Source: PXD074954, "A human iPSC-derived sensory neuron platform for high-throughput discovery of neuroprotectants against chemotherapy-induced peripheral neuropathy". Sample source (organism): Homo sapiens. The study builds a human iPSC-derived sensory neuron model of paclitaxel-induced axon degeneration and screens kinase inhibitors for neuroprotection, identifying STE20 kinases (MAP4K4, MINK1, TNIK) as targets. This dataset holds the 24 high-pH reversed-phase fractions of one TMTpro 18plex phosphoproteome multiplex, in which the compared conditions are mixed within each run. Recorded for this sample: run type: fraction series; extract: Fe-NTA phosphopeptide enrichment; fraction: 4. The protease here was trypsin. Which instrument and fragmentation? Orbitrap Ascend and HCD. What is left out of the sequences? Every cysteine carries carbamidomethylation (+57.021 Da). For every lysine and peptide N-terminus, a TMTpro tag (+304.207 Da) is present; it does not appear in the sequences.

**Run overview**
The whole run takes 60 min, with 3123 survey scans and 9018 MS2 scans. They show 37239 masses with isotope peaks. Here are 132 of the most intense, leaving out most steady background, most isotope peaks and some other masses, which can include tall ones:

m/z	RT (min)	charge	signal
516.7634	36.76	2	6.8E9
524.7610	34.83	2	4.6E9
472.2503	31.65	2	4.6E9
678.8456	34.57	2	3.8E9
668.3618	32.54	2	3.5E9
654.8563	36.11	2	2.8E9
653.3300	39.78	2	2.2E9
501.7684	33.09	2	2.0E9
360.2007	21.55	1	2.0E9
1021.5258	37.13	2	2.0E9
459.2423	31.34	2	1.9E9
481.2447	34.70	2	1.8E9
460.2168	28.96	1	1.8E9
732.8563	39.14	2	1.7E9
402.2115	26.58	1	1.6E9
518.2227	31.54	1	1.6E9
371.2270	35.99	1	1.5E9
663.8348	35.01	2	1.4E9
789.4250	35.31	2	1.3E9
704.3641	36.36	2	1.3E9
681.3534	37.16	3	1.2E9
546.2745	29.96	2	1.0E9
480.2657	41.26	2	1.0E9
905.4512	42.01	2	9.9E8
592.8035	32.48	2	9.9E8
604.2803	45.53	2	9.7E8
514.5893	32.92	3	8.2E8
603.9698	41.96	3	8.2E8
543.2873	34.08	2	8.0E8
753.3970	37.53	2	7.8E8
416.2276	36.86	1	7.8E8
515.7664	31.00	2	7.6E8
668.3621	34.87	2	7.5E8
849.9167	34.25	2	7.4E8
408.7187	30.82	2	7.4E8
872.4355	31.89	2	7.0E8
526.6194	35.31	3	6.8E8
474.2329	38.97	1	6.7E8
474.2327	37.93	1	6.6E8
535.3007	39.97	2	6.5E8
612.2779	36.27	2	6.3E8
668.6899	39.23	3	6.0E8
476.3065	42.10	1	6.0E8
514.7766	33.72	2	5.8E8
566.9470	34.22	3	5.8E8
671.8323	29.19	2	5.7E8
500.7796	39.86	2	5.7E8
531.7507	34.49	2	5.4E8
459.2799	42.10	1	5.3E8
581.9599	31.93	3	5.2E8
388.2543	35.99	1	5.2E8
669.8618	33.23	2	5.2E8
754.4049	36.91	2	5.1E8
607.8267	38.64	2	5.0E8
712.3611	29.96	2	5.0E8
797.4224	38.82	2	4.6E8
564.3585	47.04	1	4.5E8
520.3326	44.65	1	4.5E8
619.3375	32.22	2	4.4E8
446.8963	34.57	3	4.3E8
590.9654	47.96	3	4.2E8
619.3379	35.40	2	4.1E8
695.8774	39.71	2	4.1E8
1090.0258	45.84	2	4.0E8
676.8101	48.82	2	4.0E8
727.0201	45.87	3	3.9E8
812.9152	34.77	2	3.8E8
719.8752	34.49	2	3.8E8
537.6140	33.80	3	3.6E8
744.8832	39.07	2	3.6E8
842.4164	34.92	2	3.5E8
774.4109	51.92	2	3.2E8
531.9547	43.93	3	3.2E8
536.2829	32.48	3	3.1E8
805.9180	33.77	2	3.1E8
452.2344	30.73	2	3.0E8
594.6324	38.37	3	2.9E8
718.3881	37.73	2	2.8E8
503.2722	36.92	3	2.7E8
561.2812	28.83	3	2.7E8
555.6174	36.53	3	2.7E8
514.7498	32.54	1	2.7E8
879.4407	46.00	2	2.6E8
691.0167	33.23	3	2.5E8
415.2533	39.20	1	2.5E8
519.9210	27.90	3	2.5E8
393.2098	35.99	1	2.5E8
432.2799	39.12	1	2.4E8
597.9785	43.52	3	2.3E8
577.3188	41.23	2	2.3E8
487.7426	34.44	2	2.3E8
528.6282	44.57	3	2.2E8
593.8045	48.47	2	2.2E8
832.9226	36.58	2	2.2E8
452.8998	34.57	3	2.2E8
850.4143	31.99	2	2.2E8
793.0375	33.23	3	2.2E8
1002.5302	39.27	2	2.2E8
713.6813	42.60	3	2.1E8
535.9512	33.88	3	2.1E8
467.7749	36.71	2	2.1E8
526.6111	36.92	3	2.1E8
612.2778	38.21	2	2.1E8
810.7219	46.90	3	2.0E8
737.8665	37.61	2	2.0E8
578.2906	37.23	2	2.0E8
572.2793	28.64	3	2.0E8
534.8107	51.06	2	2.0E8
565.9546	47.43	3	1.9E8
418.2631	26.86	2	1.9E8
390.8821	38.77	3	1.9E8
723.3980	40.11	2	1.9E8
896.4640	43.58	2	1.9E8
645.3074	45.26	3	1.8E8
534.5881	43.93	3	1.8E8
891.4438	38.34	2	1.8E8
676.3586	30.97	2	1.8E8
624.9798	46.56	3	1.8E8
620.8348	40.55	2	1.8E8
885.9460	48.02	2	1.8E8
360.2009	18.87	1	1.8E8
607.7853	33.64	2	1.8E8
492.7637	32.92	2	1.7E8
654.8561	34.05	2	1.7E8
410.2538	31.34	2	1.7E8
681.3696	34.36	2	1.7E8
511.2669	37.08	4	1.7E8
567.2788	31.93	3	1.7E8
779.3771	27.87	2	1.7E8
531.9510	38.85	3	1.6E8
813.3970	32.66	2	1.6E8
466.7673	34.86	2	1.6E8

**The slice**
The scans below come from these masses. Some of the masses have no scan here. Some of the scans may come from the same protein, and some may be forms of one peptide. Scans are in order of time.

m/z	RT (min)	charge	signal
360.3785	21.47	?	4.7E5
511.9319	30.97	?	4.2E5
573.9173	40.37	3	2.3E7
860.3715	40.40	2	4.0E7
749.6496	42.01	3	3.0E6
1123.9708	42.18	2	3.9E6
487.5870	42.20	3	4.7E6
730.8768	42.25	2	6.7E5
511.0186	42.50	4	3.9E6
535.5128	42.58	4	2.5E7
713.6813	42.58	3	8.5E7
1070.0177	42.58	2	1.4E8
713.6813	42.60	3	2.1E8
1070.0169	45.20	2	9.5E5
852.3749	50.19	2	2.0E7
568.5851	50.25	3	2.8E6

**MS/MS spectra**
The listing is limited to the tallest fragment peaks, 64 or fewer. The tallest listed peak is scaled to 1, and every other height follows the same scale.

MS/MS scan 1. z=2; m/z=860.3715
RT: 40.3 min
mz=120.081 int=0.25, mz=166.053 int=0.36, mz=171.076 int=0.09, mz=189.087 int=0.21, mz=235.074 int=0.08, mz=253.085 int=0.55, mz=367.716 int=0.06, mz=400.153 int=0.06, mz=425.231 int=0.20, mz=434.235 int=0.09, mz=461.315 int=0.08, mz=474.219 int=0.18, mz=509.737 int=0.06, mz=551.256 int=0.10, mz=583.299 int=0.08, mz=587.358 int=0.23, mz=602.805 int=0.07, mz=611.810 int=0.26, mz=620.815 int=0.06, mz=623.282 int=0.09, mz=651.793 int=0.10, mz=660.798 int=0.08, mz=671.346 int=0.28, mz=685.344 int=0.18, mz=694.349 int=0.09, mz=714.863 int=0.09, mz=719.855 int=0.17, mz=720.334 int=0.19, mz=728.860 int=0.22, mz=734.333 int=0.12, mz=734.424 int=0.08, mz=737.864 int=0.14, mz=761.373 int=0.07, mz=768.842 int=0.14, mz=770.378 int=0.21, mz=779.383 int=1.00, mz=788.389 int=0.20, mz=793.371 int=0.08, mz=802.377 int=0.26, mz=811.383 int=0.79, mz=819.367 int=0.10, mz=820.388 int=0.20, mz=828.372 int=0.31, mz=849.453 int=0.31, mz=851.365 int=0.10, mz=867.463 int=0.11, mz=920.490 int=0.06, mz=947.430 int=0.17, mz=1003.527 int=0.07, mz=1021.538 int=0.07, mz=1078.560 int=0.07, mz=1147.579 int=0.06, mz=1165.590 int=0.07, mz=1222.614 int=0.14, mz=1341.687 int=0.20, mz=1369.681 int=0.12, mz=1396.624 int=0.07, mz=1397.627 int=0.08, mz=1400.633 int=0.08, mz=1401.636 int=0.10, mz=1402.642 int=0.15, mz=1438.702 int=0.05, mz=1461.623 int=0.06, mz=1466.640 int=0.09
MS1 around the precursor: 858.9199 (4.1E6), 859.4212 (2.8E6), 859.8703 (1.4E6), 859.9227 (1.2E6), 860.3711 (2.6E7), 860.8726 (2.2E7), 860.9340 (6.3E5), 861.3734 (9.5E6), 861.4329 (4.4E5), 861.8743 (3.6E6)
Peptide call: RGS(ph)FDATGSGFSM(ox) (0.99)
From: Plectin (PLEC, Q15149)
Explained peaks:
ion	m/z
immonium F	120.081
y1	166.053
y2-CH4SO	189.087
y2-H2O	235.074
y2	253.085
y3	400.153
b1	461.315
b6++	509.737
b7-H2O++	551.256
b9-H3PO4++	583.299
b3-H3PO4	587.358
b10-H3PO4++	611.810
b9-H2O++	623.282
b10-H2O++	651.793
b10++	660.798
b12-H3PO4++	728.860
b11++	734.333
b4-H3PO4	734.424
b12-H2O++	768.842
p-H3PO4++	811.383
p-CH4SO++	828.372
b5-H3PO4	849.453
p-H2O++	851.365
b6-H3PO4	920.490
b5	947.430
b7-H3PO4	1021.538
b8-H3PO4	1078.560
b9-H3PO4	1165.590
b10-H3PO4	1222.614
b11-H3PO4	1369.681

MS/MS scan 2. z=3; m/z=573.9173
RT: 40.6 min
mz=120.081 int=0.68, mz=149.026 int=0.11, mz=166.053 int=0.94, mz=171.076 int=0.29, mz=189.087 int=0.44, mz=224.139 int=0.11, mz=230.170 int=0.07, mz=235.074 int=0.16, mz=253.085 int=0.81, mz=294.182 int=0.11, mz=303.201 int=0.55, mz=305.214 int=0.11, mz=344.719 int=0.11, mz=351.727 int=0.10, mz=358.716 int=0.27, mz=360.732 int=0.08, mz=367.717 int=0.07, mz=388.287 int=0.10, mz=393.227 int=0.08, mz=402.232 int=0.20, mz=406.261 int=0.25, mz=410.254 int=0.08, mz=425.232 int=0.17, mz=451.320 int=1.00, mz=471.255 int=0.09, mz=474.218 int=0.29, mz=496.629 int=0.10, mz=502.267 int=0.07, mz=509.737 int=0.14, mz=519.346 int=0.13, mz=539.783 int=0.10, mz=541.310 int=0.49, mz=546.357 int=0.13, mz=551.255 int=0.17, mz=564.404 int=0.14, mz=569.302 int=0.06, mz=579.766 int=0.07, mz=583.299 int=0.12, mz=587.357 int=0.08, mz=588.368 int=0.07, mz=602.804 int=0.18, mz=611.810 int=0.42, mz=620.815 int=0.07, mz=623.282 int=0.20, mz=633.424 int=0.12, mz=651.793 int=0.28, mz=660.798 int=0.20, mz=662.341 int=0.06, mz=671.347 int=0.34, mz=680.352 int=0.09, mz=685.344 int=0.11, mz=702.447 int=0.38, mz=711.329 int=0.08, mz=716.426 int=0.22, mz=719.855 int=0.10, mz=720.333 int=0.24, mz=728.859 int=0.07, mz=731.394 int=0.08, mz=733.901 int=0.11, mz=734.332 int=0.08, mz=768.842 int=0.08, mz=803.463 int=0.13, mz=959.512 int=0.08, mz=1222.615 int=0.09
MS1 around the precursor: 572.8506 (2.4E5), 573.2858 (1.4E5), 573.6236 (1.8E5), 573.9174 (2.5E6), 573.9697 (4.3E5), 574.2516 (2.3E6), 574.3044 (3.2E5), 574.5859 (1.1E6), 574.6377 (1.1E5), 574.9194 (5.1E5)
Same neutral mass as scan 1, in a different charge state and at about the same time. Shared peaks include that scan's b6++, b10++, b11++, y1 and y2.
Peptide call: RGS(ph)FDATGSGFSM(ox) (0.99)
From: Plectin (PLEC, Q15149)
Explained peaks:
ion	m/z
immonium F	120.081
y1	166.053
y2-CH4SO	189.087
y2-H2O	235.074
y2	253.085
b3-H3PO4++	294.182
whole tag	305.214
b4-H3PO4++	367.717
b5-H3PO4++	425.232
b5++	474.218
b6++	509.737
b8-H3PO4++	539.783
b7-H2O++	551.255
b8-H2O++	579.766
b9-H3PO4++	583.299
b3-H3PO4	587.357
b10-H3PO4++	611.810
b9-H2O++	623.282
b10-H2O++	651.793
b10++	660.798
b12-H3PO4++	728.859
b11++	734.332
b12-H2O++	768.842
b10-H3PO4	1222.615

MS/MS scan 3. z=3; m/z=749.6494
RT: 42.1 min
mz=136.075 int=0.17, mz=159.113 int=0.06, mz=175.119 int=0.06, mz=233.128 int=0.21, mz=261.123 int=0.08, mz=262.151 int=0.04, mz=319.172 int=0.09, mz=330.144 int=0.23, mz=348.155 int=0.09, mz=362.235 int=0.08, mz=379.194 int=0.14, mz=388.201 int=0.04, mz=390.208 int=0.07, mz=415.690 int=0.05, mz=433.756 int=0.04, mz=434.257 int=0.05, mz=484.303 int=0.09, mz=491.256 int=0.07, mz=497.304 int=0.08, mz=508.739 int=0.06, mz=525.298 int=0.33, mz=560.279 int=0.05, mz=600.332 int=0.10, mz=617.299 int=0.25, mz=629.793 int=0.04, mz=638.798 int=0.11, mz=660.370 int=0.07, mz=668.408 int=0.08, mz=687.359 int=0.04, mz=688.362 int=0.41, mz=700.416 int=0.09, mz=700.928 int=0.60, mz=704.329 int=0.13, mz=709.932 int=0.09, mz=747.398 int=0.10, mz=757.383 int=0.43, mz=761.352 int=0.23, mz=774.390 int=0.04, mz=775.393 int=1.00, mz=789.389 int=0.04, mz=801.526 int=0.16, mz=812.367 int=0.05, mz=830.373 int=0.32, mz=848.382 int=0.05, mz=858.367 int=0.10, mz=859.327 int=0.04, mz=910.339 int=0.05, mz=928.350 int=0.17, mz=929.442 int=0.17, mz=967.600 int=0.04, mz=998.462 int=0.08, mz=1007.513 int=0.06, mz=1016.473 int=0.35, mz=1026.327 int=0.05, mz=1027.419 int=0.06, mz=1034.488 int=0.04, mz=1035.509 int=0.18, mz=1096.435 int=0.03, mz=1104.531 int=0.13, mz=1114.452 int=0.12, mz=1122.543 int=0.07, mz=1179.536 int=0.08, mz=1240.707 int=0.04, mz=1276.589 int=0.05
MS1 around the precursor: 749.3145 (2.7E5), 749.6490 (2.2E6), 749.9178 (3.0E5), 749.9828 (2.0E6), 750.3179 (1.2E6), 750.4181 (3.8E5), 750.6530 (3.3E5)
Peptide call: GYYSPYSVS(ph)GSGS(ph)TAGSR (0.95)
From: Plectin (PLEC, Q15149)
Explained peaks:
ion	m/z
immonium Y	136.075
y1	175.119
int. PY-CO	233.128
int. PY	261.123
y2	262.151
y3	319.172
int. YSP-H2O	330.144
int. YSP	348.155
b1	362.235
y4	390.208
y5	491.256
a2	497.304
b2	525.298
y6-H3PO4	560.279
y7-H3PO4	617.299
a3	660.370
b3	688.362
y8-H3PO4	704.329
a4	747.398
b4-H2O	757.383
y9-H3PO4	761.352
b4	775.393
y9	859.327
y10-H3PO4	928.350
a6	1007.513
y10	1026.327
y11-H3PO4	1027.419
b6	1035.509
b7-H2O	1104.531
y12-H3PO4	1114.452
b7	1122.543

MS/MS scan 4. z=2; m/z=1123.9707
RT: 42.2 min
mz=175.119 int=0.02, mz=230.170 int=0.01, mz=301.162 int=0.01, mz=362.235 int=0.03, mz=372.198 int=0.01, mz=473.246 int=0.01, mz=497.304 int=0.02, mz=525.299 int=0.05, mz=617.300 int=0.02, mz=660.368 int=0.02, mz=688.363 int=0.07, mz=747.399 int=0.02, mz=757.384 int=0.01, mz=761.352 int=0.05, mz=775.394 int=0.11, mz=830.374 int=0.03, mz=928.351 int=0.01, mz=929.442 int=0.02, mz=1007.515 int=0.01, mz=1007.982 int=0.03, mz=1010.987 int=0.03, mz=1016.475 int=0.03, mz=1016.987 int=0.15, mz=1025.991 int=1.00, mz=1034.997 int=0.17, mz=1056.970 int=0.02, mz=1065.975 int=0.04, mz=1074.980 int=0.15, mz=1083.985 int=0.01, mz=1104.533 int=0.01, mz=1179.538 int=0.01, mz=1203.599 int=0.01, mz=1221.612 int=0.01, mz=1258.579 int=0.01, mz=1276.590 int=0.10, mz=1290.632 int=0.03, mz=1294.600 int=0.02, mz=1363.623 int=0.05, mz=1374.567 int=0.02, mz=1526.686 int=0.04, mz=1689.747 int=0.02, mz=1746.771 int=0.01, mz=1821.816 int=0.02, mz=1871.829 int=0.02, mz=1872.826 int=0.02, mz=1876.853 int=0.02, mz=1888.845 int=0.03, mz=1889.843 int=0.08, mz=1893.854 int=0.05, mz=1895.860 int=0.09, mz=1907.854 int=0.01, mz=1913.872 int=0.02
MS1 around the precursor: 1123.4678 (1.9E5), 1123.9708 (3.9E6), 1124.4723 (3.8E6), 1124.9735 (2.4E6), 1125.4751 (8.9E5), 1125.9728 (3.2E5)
The same neutral mass as scan 3, at another charge and at about the same time. A modification may sit on another residue here, which would move the fragments between the two sites. Recurring here: scan 3's b1, b2, b3, b4 and y1.
Peptide call: GYYSPYSVS(ph)GSGSTAGS(ph)R (0.90)
From: Plectin (PLEC, Q15149)
Explained peaks:
ion	m/z
y1	175.119
y3-H3PO4	301.162
b1	362.235
y4-H3PO4	372.198
y5-H3PO4	473.246
a2	497.304
b2	525.299
y7-H3PO4	617.300
a3	660.368
b3	688.363
a4	747.399
b4-H2O	757.384
y9-H3PO4	761.352
b4	775.394
y10-H3PO4	928.351
p-H3PO4++	1074.980
b7-H2O	1104.533
b8-H2O	1203.599
b8	1221.612
b9-H3PO4	1290.632
y14-H3PO4	1374.567

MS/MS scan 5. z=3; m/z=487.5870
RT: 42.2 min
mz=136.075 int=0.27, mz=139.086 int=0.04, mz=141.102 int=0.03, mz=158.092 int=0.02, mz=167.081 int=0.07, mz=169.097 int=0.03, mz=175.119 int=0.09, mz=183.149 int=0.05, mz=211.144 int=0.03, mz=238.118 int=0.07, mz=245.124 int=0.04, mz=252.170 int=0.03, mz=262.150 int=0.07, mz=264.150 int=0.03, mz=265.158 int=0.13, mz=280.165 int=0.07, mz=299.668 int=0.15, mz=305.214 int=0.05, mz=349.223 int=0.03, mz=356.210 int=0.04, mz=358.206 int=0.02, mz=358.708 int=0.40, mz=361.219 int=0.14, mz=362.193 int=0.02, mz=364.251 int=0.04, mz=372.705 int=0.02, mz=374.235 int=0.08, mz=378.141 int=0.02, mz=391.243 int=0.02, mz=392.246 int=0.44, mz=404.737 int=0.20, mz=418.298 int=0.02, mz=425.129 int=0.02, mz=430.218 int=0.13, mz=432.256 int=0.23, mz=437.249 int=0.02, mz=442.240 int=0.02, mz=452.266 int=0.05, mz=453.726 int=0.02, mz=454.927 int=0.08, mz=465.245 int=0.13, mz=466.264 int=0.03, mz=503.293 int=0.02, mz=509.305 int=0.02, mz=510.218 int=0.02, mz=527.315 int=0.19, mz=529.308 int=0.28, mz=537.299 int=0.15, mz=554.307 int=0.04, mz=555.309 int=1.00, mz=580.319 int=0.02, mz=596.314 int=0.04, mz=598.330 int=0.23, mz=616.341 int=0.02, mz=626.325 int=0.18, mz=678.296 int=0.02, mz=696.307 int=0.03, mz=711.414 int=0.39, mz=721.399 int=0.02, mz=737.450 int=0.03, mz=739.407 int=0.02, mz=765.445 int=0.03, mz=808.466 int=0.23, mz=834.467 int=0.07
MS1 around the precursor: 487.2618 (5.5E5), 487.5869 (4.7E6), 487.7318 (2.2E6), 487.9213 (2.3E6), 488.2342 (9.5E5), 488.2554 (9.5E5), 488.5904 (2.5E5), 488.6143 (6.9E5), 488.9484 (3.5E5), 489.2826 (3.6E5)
Peptide call: SYPIS(ph)PAVSR (0.99)
From: Plectin (PLEC, Q15149)
Explained peaks:
ion	m/z
immonium Y	136.075
int. PA-CO	141.102
y1-NH3	158.092
int. PA	169.097
y1	175.119
int. PI-CO	183.149
int. PI	211.144
y2-NH3	245.124
y2	262.150
y5++	265.158
y6-H3PO4++	299.668
whole tag	305.214
y7-H3PO4++	356.210
y3	361.219
a1	364.251
int. PIS(ph)	378.141
b1	392.246
y8-H3PO4++	404.737
y4	432.256
y8++	453.726
p-H3PO4+++	454.927
a2	527.315
y5	529.308
b2-H2O	537.299
b2	555.309
y6-H3PO4	598.330
y6-H2O	678.296
y6	696.307
y7-H3PO4	711.414
a4	737.450
b4	765.445
y8-H3PO4	808.466
b5-H3PO4	834.467

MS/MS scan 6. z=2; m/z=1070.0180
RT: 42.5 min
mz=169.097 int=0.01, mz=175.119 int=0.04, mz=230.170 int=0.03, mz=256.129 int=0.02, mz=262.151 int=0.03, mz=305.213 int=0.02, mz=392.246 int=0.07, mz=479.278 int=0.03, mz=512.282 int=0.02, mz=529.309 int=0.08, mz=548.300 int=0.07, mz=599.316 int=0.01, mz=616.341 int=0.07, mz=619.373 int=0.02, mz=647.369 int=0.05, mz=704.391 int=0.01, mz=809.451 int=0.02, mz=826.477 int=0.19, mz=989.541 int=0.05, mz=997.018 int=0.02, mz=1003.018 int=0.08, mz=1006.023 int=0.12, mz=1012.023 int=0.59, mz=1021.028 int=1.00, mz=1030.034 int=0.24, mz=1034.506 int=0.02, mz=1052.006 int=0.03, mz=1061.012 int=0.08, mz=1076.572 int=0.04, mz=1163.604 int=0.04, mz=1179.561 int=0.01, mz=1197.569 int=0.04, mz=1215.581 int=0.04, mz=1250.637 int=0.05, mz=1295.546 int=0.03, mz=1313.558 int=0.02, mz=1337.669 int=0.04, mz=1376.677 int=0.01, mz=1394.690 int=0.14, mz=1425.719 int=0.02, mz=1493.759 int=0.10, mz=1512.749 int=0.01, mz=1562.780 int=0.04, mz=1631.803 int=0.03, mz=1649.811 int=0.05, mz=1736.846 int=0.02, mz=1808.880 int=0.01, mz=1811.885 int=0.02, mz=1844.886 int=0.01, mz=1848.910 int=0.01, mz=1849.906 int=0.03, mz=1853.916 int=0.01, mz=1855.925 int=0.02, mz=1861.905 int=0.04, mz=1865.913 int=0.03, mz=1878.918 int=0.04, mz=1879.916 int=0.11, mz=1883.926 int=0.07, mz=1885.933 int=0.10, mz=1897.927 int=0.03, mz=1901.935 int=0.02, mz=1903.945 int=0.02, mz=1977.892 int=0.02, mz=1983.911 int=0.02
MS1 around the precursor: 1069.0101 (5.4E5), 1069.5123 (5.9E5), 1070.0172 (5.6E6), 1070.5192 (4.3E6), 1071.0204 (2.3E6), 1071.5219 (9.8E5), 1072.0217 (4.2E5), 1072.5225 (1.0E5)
Against scan 5, the neutral mass is about 678.28 Da heavier. Recurring here: that scan's b1, y1, y2 and y5.
Peptide call: SSS(ph)VGSSSSYPISPAVSR (0.98)
From: Plectin (PLEC, Q15149)
Explained peaks:
ion	m/z
int. PA	169.097
y1	175.119
int. SPA	256.129
y2	262.151
whole tag	305.213
b1	392.246
b2	479.278
y5-NH3	512.282
y5	529.309
b3-H3PO4	548.300
y6-NH3	599.316
y6	616.341
b4-H3PO4	647.369
b5-H3PO4	704.391
y8-NH3	809.451
y8	826.477
y9	989.541
p-H3PO4++	1021.028
p-H2O++	1061.012
y10	1076.572
y11	1163.604
b10-H3PO4	1215.581
y12	1250.637
b10-H2O	1295.546
b10	1313.558
y13	1337.669
y14-H2O	1376.677
y14	1394.690
b12-H3PO4	1425.719
y15	1493.759
b13-H3PO4	1512.749
y16-H3PO4	1562.780
y17-H3PO4	1649.811

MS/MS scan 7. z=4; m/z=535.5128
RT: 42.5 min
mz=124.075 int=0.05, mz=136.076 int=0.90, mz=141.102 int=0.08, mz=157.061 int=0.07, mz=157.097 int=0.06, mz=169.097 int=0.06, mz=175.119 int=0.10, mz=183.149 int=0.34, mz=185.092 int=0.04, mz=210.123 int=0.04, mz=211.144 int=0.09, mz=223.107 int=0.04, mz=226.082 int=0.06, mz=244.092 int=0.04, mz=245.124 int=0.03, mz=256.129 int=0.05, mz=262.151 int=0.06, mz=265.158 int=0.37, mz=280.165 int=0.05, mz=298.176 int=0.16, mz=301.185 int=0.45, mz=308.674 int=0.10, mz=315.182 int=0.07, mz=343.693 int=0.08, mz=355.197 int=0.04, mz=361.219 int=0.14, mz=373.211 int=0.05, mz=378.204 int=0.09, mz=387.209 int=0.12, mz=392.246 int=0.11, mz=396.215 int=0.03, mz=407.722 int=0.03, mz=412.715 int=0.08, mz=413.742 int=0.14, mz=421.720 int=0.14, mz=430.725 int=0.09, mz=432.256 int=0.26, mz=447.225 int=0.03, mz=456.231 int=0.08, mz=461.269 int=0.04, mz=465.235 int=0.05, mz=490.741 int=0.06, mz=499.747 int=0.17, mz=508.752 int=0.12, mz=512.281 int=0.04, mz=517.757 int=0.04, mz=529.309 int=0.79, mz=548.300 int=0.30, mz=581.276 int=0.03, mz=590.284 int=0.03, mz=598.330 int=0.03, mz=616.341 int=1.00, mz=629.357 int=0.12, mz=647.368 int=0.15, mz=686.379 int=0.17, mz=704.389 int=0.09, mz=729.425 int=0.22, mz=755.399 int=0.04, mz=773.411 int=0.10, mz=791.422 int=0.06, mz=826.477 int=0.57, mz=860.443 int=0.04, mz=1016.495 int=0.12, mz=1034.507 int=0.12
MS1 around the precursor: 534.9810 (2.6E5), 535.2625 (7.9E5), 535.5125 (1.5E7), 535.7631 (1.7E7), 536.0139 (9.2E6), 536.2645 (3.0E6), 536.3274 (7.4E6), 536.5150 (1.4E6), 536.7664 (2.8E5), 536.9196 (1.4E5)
The same neutral mass as scan 6, in a different charge state and at about the same time. A modification may sit on another residue here, which would move the fragments between the two sites. Recurring here: that scan's b1, y1, y2, y5, y6 and y8.
Peptide call: SS(ph)SVGSSSSYPISPAVSR (0.55); or SSS(ph)VGSSSSYPISPAVSR (0.40)
From: Plectin (PLEC, Q15149)
Explained peaks for the leading candidate:
ion	m/z
immonium Y	136.076
int. PA-CO	141.102
int. VG	157.097
int. PA	169.097
y1	175.119
int. PI-CO	183.149
int. SP	185.092
int. PI	211.144
y2-NH3	245.124
int. SPA	256.129
y2	262.151
y5++	265.158
int. PIS-H2O	280.165
int. PIS	298.176
y6++	308.674
int. SPAV	355.197
y3	361.219
b1	392.246
y8++	413.742
y4	432.256
b2-H3PO4	461.269
y5-NH3	512.281
y5	529.309
b3-H3PO4	548.300
y6-H2O	598.330
y6	616.341
b4-H3PO4	647.368
b5-H3PO4	704.389
y7	729.425
b6-H3PO4	791.422
y8	826.477

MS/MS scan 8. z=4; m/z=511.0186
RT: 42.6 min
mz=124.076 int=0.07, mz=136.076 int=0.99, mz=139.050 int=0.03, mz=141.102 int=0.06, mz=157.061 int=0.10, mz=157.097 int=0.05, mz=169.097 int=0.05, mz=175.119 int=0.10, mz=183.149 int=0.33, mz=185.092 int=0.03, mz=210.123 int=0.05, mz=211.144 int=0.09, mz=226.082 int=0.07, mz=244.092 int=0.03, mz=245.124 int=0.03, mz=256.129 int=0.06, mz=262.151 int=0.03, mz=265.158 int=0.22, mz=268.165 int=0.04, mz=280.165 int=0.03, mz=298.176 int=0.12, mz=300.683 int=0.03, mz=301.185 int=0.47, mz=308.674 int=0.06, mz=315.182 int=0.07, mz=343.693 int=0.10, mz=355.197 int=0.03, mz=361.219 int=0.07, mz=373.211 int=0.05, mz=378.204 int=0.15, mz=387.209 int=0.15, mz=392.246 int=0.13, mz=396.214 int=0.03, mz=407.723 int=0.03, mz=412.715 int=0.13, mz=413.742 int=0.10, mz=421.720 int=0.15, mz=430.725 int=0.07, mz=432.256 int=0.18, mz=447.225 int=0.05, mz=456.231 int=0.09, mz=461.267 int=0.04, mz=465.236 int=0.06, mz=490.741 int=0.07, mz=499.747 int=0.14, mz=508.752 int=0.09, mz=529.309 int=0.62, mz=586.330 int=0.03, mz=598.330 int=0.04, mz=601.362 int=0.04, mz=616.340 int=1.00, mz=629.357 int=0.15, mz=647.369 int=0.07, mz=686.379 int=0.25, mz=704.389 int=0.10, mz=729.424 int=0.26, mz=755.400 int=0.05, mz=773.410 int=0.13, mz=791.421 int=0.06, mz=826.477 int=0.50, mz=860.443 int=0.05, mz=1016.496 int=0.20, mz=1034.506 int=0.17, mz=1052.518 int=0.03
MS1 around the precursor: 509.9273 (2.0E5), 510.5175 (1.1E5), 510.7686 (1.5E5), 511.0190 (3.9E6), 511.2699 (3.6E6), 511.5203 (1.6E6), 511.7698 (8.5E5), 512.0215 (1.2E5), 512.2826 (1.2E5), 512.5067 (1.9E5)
Peptide call: SS(-h2o)SVGSSSSYPISPAVSR (0.50); or SSS(-h2o)VGSSSSYPISPAVSR (0.35)
From: Plectin (PLEC, Q15149)
Explained peaks for the leading candidate:
ion	m/z
immonium Y	136.076
int. S(-h2o)S-H2O	139.050
int. PA-CO	141.102
int. S(-h2o)S	157.061
int. VG	157.097
int. PA	169.097
y1	175.119
int. PI-CO	183.149
int. SP	185.092
int. PI	211.144
y2-NH3	245.124
int. S(-h2o)SV	256.129
y2	262.151
y5++	265.158
int. PAV	268.165
int. PIS-H2O	280.165
int. PIS	298.176
y6++	308.674
int. SPAV	355.197
y3	361.219
b1	392.246
y8++	413.742
y4	432.256
b2	461.267
y5	529.309
y6-H2O	598.330
y6	616.340
b4-H2O	629.357
b4	647.369
b5-H2O	686.379
b5	704.389
y7	729.424
b6-H2O	773.410
b6	791.421
y8	826.477
b7-H2O	860.443
b9-H2O	1034.506
b9	1052.518

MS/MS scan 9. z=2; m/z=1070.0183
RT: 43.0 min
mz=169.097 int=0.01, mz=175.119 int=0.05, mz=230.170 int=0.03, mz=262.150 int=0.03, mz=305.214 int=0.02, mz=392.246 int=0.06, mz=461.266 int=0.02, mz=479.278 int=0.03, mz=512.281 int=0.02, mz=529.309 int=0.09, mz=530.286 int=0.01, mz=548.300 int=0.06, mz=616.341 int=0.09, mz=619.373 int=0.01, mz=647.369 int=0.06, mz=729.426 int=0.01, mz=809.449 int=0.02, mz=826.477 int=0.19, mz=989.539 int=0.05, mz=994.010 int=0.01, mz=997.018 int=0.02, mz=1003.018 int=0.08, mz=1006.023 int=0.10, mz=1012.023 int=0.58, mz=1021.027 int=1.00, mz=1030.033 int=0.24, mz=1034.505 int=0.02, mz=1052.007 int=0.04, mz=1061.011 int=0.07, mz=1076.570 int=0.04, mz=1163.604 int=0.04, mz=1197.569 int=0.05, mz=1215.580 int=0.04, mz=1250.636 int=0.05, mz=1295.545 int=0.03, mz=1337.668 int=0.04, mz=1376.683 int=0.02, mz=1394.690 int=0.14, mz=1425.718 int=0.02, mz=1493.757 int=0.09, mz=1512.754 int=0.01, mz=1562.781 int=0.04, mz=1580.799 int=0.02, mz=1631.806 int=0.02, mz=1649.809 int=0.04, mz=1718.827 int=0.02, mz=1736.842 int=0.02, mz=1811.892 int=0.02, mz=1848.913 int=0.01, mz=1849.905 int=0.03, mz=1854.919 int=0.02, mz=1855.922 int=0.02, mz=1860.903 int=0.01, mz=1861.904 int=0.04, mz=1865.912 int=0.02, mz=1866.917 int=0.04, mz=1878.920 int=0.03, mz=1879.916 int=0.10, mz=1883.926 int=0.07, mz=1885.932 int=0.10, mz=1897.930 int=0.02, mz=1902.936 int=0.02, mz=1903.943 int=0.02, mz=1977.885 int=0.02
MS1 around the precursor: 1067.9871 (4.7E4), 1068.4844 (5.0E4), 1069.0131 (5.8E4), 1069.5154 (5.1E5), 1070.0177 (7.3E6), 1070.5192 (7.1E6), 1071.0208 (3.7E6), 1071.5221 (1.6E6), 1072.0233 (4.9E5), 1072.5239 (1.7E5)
The same precursor as scan 6. Recurring here: scan 6's y8, y9, y10, y11, y12, y13, y14 and y15.
Peptide call: SSS(ph)VGSSSSYPISPAVSR (0.90); or SS(ph)SVGSSSSYPISPAVSR (0.05)
From: Plectin (PLEC, Q15149)
Explained peaks for the leading candidate:
ion	m/z
int. PA	169.097
y1	175.119
y2	262.150
whole tag	305.214
b1	392.246
b2-H2O	461.266
b2	479.278
y5-NH3	512.281
y5	529.309
b3-H3PO4	548.300
y6	616.341
b4-H3PO4	647.369
y7	729.426
y8-NH3	809.449
y8	826.477
y9	989.539
p-H3PO4++	1021.027
p-H2O++	1061.011
y10	1076.570
y11	1163.604
b10-H3PO4	1215.580
y12	1250.636
b10-H2O	1295.545
y13	1337.668
y14-H2O	1376.683
y14	1394.690
b12-H3PO4	1425.718
y15	1493.757
b13-H3PO4	1512.754
y16-H3PO4	1562.781
y17-H3PO4	1649.809

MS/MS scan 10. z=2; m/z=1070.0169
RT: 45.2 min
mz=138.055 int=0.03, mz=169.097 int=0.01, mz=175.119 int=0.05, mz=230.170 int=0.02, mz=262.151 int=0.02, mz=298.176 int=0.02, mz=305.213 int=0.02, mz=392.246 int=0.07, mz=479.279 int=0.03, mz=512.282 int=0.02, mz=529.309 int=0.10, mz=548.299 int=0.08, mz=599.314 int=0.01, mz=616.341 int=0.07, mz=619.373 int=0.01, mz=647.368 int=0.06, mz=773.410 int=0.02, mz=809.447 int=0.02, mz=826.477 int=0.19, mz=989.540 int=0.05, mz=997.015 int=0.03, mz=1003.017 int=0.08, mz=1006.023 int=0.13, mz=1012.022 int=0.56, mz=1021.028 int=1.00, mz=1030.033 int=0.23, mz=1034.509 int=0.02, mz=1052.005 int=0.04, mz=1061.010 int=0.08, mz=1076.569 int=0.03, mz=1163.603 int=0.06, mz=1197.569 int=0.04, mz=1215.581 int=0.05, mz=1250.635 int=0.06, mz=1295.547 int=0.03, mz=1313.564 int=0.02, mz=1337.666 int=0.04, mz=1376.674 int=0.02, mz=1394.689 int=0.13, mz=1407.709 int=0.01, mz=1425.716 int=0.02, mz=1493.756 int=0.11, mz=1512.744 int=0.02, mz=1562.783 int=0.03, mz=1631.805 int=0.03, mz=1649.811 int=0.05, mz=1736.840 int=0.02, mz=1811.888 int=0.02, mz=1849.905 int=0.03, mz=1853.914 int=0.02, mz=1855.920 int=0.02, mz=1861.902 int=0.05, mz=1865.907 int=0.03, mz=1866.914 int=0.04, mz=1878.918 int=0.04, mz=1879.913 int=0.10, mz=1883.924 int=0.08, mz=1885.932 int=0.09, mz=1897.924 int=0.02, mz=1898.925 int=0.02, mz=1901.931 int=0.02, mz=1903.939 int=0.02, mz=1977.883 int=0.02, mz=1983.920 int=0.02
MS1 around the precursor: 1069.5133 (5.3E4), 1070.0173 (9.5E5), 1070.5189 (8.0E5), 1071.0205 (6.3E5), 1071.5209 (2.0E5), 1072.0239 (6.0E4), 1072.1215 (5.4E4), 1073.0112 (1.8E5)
Same precursor as scan 6, but 3 min later. Recurring here: scan 6's y8, y9, y10, y11, y12, y13, y14 and y15.
Peptide call: SSS(ph)VGSSSSYPISPAVSR (0.98)
From: Plectin (PLEC, Q15149)
Explained peaks:
ion	m/z
int. PA	169.097
y1	175.119
y2	262.151
int. PIS	298.176
whole tag	305.213
b1	392.246
b2	479.279
y5-NH3	512.282
y5	529.309
b3-H3PO4	548.299
y6-NH3	599.314
y6	616.341
b4-H3PO4	647.368
y8-NH3	809.447
y8	826.477
y9	989.540
p-H3PO4++	1021.028
p-H2O++	1061.010
y10	1076.569
y11	1163.603
b10-H3PO4	1215.581
y12	1250.635
b10-H2O	1295.547
b10	1313.564
y13	1337.666
y14-H2O	1376.674
y14	1394.689
b12-H3PO4	1425.716
y15	1493.756
b13-H3PO4	1512.744
y16-H3PO4	1562.783
y17-H3PO4	1649.811

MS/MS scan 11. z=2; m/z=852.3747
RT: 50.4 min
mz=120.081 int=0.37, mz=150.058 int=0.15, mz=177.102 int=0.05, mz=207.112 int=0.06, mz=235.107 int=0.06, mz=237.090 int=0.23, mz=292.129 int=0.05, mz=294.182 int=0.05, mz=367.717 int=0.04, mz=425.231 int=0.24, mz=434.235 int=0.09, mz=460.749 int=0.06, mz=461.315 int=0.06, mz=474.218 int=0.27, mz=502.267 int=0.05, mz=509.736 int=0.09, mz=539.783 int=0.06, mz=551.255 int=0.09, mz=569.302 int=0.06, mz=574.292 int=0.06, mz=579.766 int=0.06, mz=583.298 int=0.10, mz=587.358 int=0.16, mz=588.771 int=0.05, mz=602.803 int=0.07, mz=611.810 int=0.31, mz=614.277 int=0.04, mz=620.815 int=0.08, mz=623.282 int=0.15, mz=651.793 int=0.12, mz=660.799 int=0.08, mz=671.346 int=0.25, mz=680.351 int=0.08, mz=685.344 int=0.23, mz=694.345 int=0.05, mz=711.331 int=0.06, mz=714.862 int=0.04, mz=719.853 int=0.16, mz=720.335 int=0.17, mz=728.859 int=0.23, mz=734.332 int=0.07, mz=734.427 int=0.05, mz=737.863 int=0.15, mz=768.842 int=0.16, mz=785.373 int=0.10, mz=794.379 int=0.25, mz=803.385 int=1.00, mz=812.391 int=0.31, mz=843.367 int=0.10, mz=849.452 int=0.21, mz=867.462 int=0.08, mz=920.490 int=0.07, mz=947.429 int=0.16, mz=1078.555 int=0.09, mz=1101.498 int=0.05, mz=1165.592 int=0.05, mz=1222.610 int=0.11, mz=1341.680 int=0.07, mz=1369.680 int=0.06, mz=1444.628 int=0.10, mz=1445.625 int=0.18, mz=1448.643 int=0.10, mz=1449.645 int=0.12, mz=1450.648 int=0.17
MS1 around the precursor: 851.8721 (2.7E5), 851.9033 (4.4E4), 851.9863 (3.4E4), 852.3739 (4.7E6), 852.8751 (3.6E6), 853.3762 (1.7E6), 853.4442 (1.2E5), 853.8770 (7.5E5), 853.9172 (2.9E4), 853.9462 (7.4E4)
Against scan 1, the neutral mass is about 15.99 Da lighter. Recurring here: scan 1's b1, b5, b6++, b10++ and b11++. Moved by the same mass: that scan's y1 to 150.058, y2 to 237.090.
Peptide call: RGS(ph)FDATGSGFSM (0.99)
From: Plectin (PLEC, Q15149)
Explained peaks:
ion	m/z
immonium F	120.081
y1	150.058
int. FS-CO	207.112
int. FS	235.107
y2	237.090
int. SGF	292.129
b6-H3PO4++	460.749
b1	461.315
b6++	509.736
b8-H3PO4++	539.783
b7-H2O++	551.255
b8-H2O++	579.766
b9-H3PO4++	583.298
b3-H3PO4	587.358
b8++	588.771
b10-H3PO4++	611.810
b9-H2O++	623.282
b10-H2O++	651.793
b10++	660.799
b12-H3PO4++	728.859
b11++	734.332
b4-H3PO4	734.427
b12-H2O++	768.842
p-H3PO4++	803.385
p-H2O++	843.367
b5-H3PO4	849.452
b6-H3PO4	920.490
b5	947.429
b8-H3PO4	1078.555
b7-H2O	1101.498
b9-H3PO4	1165.592
b10-H3PO4	1222.610
b11-H3PO4	1369.680
b11-H2O	1449.645
b11-H2O isotope	1450.648

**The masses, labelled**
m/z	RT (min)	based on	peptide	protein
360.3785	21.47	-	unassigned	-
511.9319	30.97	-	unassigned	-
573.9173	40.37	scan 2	RGS(ph)FDATGSGFSM(ox)	PLEC
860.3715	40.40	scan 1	RGS(ph)FDATGSGFSM(ox)	PLEC
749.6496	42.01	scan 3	GYYSPYSVS(ph)GSGS(ph)TAGSR	PLEC
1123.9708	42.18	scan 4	GYYSPYSVS(ph)GSGSTAGS(ph)R	PLEC
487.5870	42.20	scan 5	SYPIS(ph)PAVSR	PLEC
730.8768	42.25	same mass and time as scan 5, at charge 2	SYPIS(ph)PAVSR	PLEC
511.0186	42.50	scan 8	SS(-h2o)SVGSSSSYPISPAVSR (site uncertain)	PLEC
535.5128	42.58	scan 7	SS(ph)SVGSSSSYPISPAVSR (site uncertain)	PLEC
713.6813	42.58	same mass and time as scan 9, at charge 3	SSS(ph)VGSSSSYPISPAVSR (site uncertain)	PLEC
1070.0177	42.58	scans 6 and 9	SSS(ph)VGSSSSYPISPAVSR	PLEC
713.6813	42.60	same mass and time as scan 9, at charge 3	SSS(ph)VGSSSSYPISPAVSR (site uncertain)	PLEC
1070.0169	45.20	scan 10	SSS(ph)VGSSSSYPISPAVSR	PLEC
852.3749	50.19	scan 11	RGS(ph)FDATGSGFSM	PLEC
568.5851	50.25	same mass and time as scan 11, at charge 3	RGS(ph)FDATGSGFSM	PLEC

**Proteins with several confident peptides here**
- Scans 1, 2, 3, 4, 5, 6, 7, 8, 9, 10 and 11: 4 peptides of Plectin (PLEC, Q15149). These scans cover residues 4384-4401, 4610-4627 and 4640-4652 of its 4684 residues.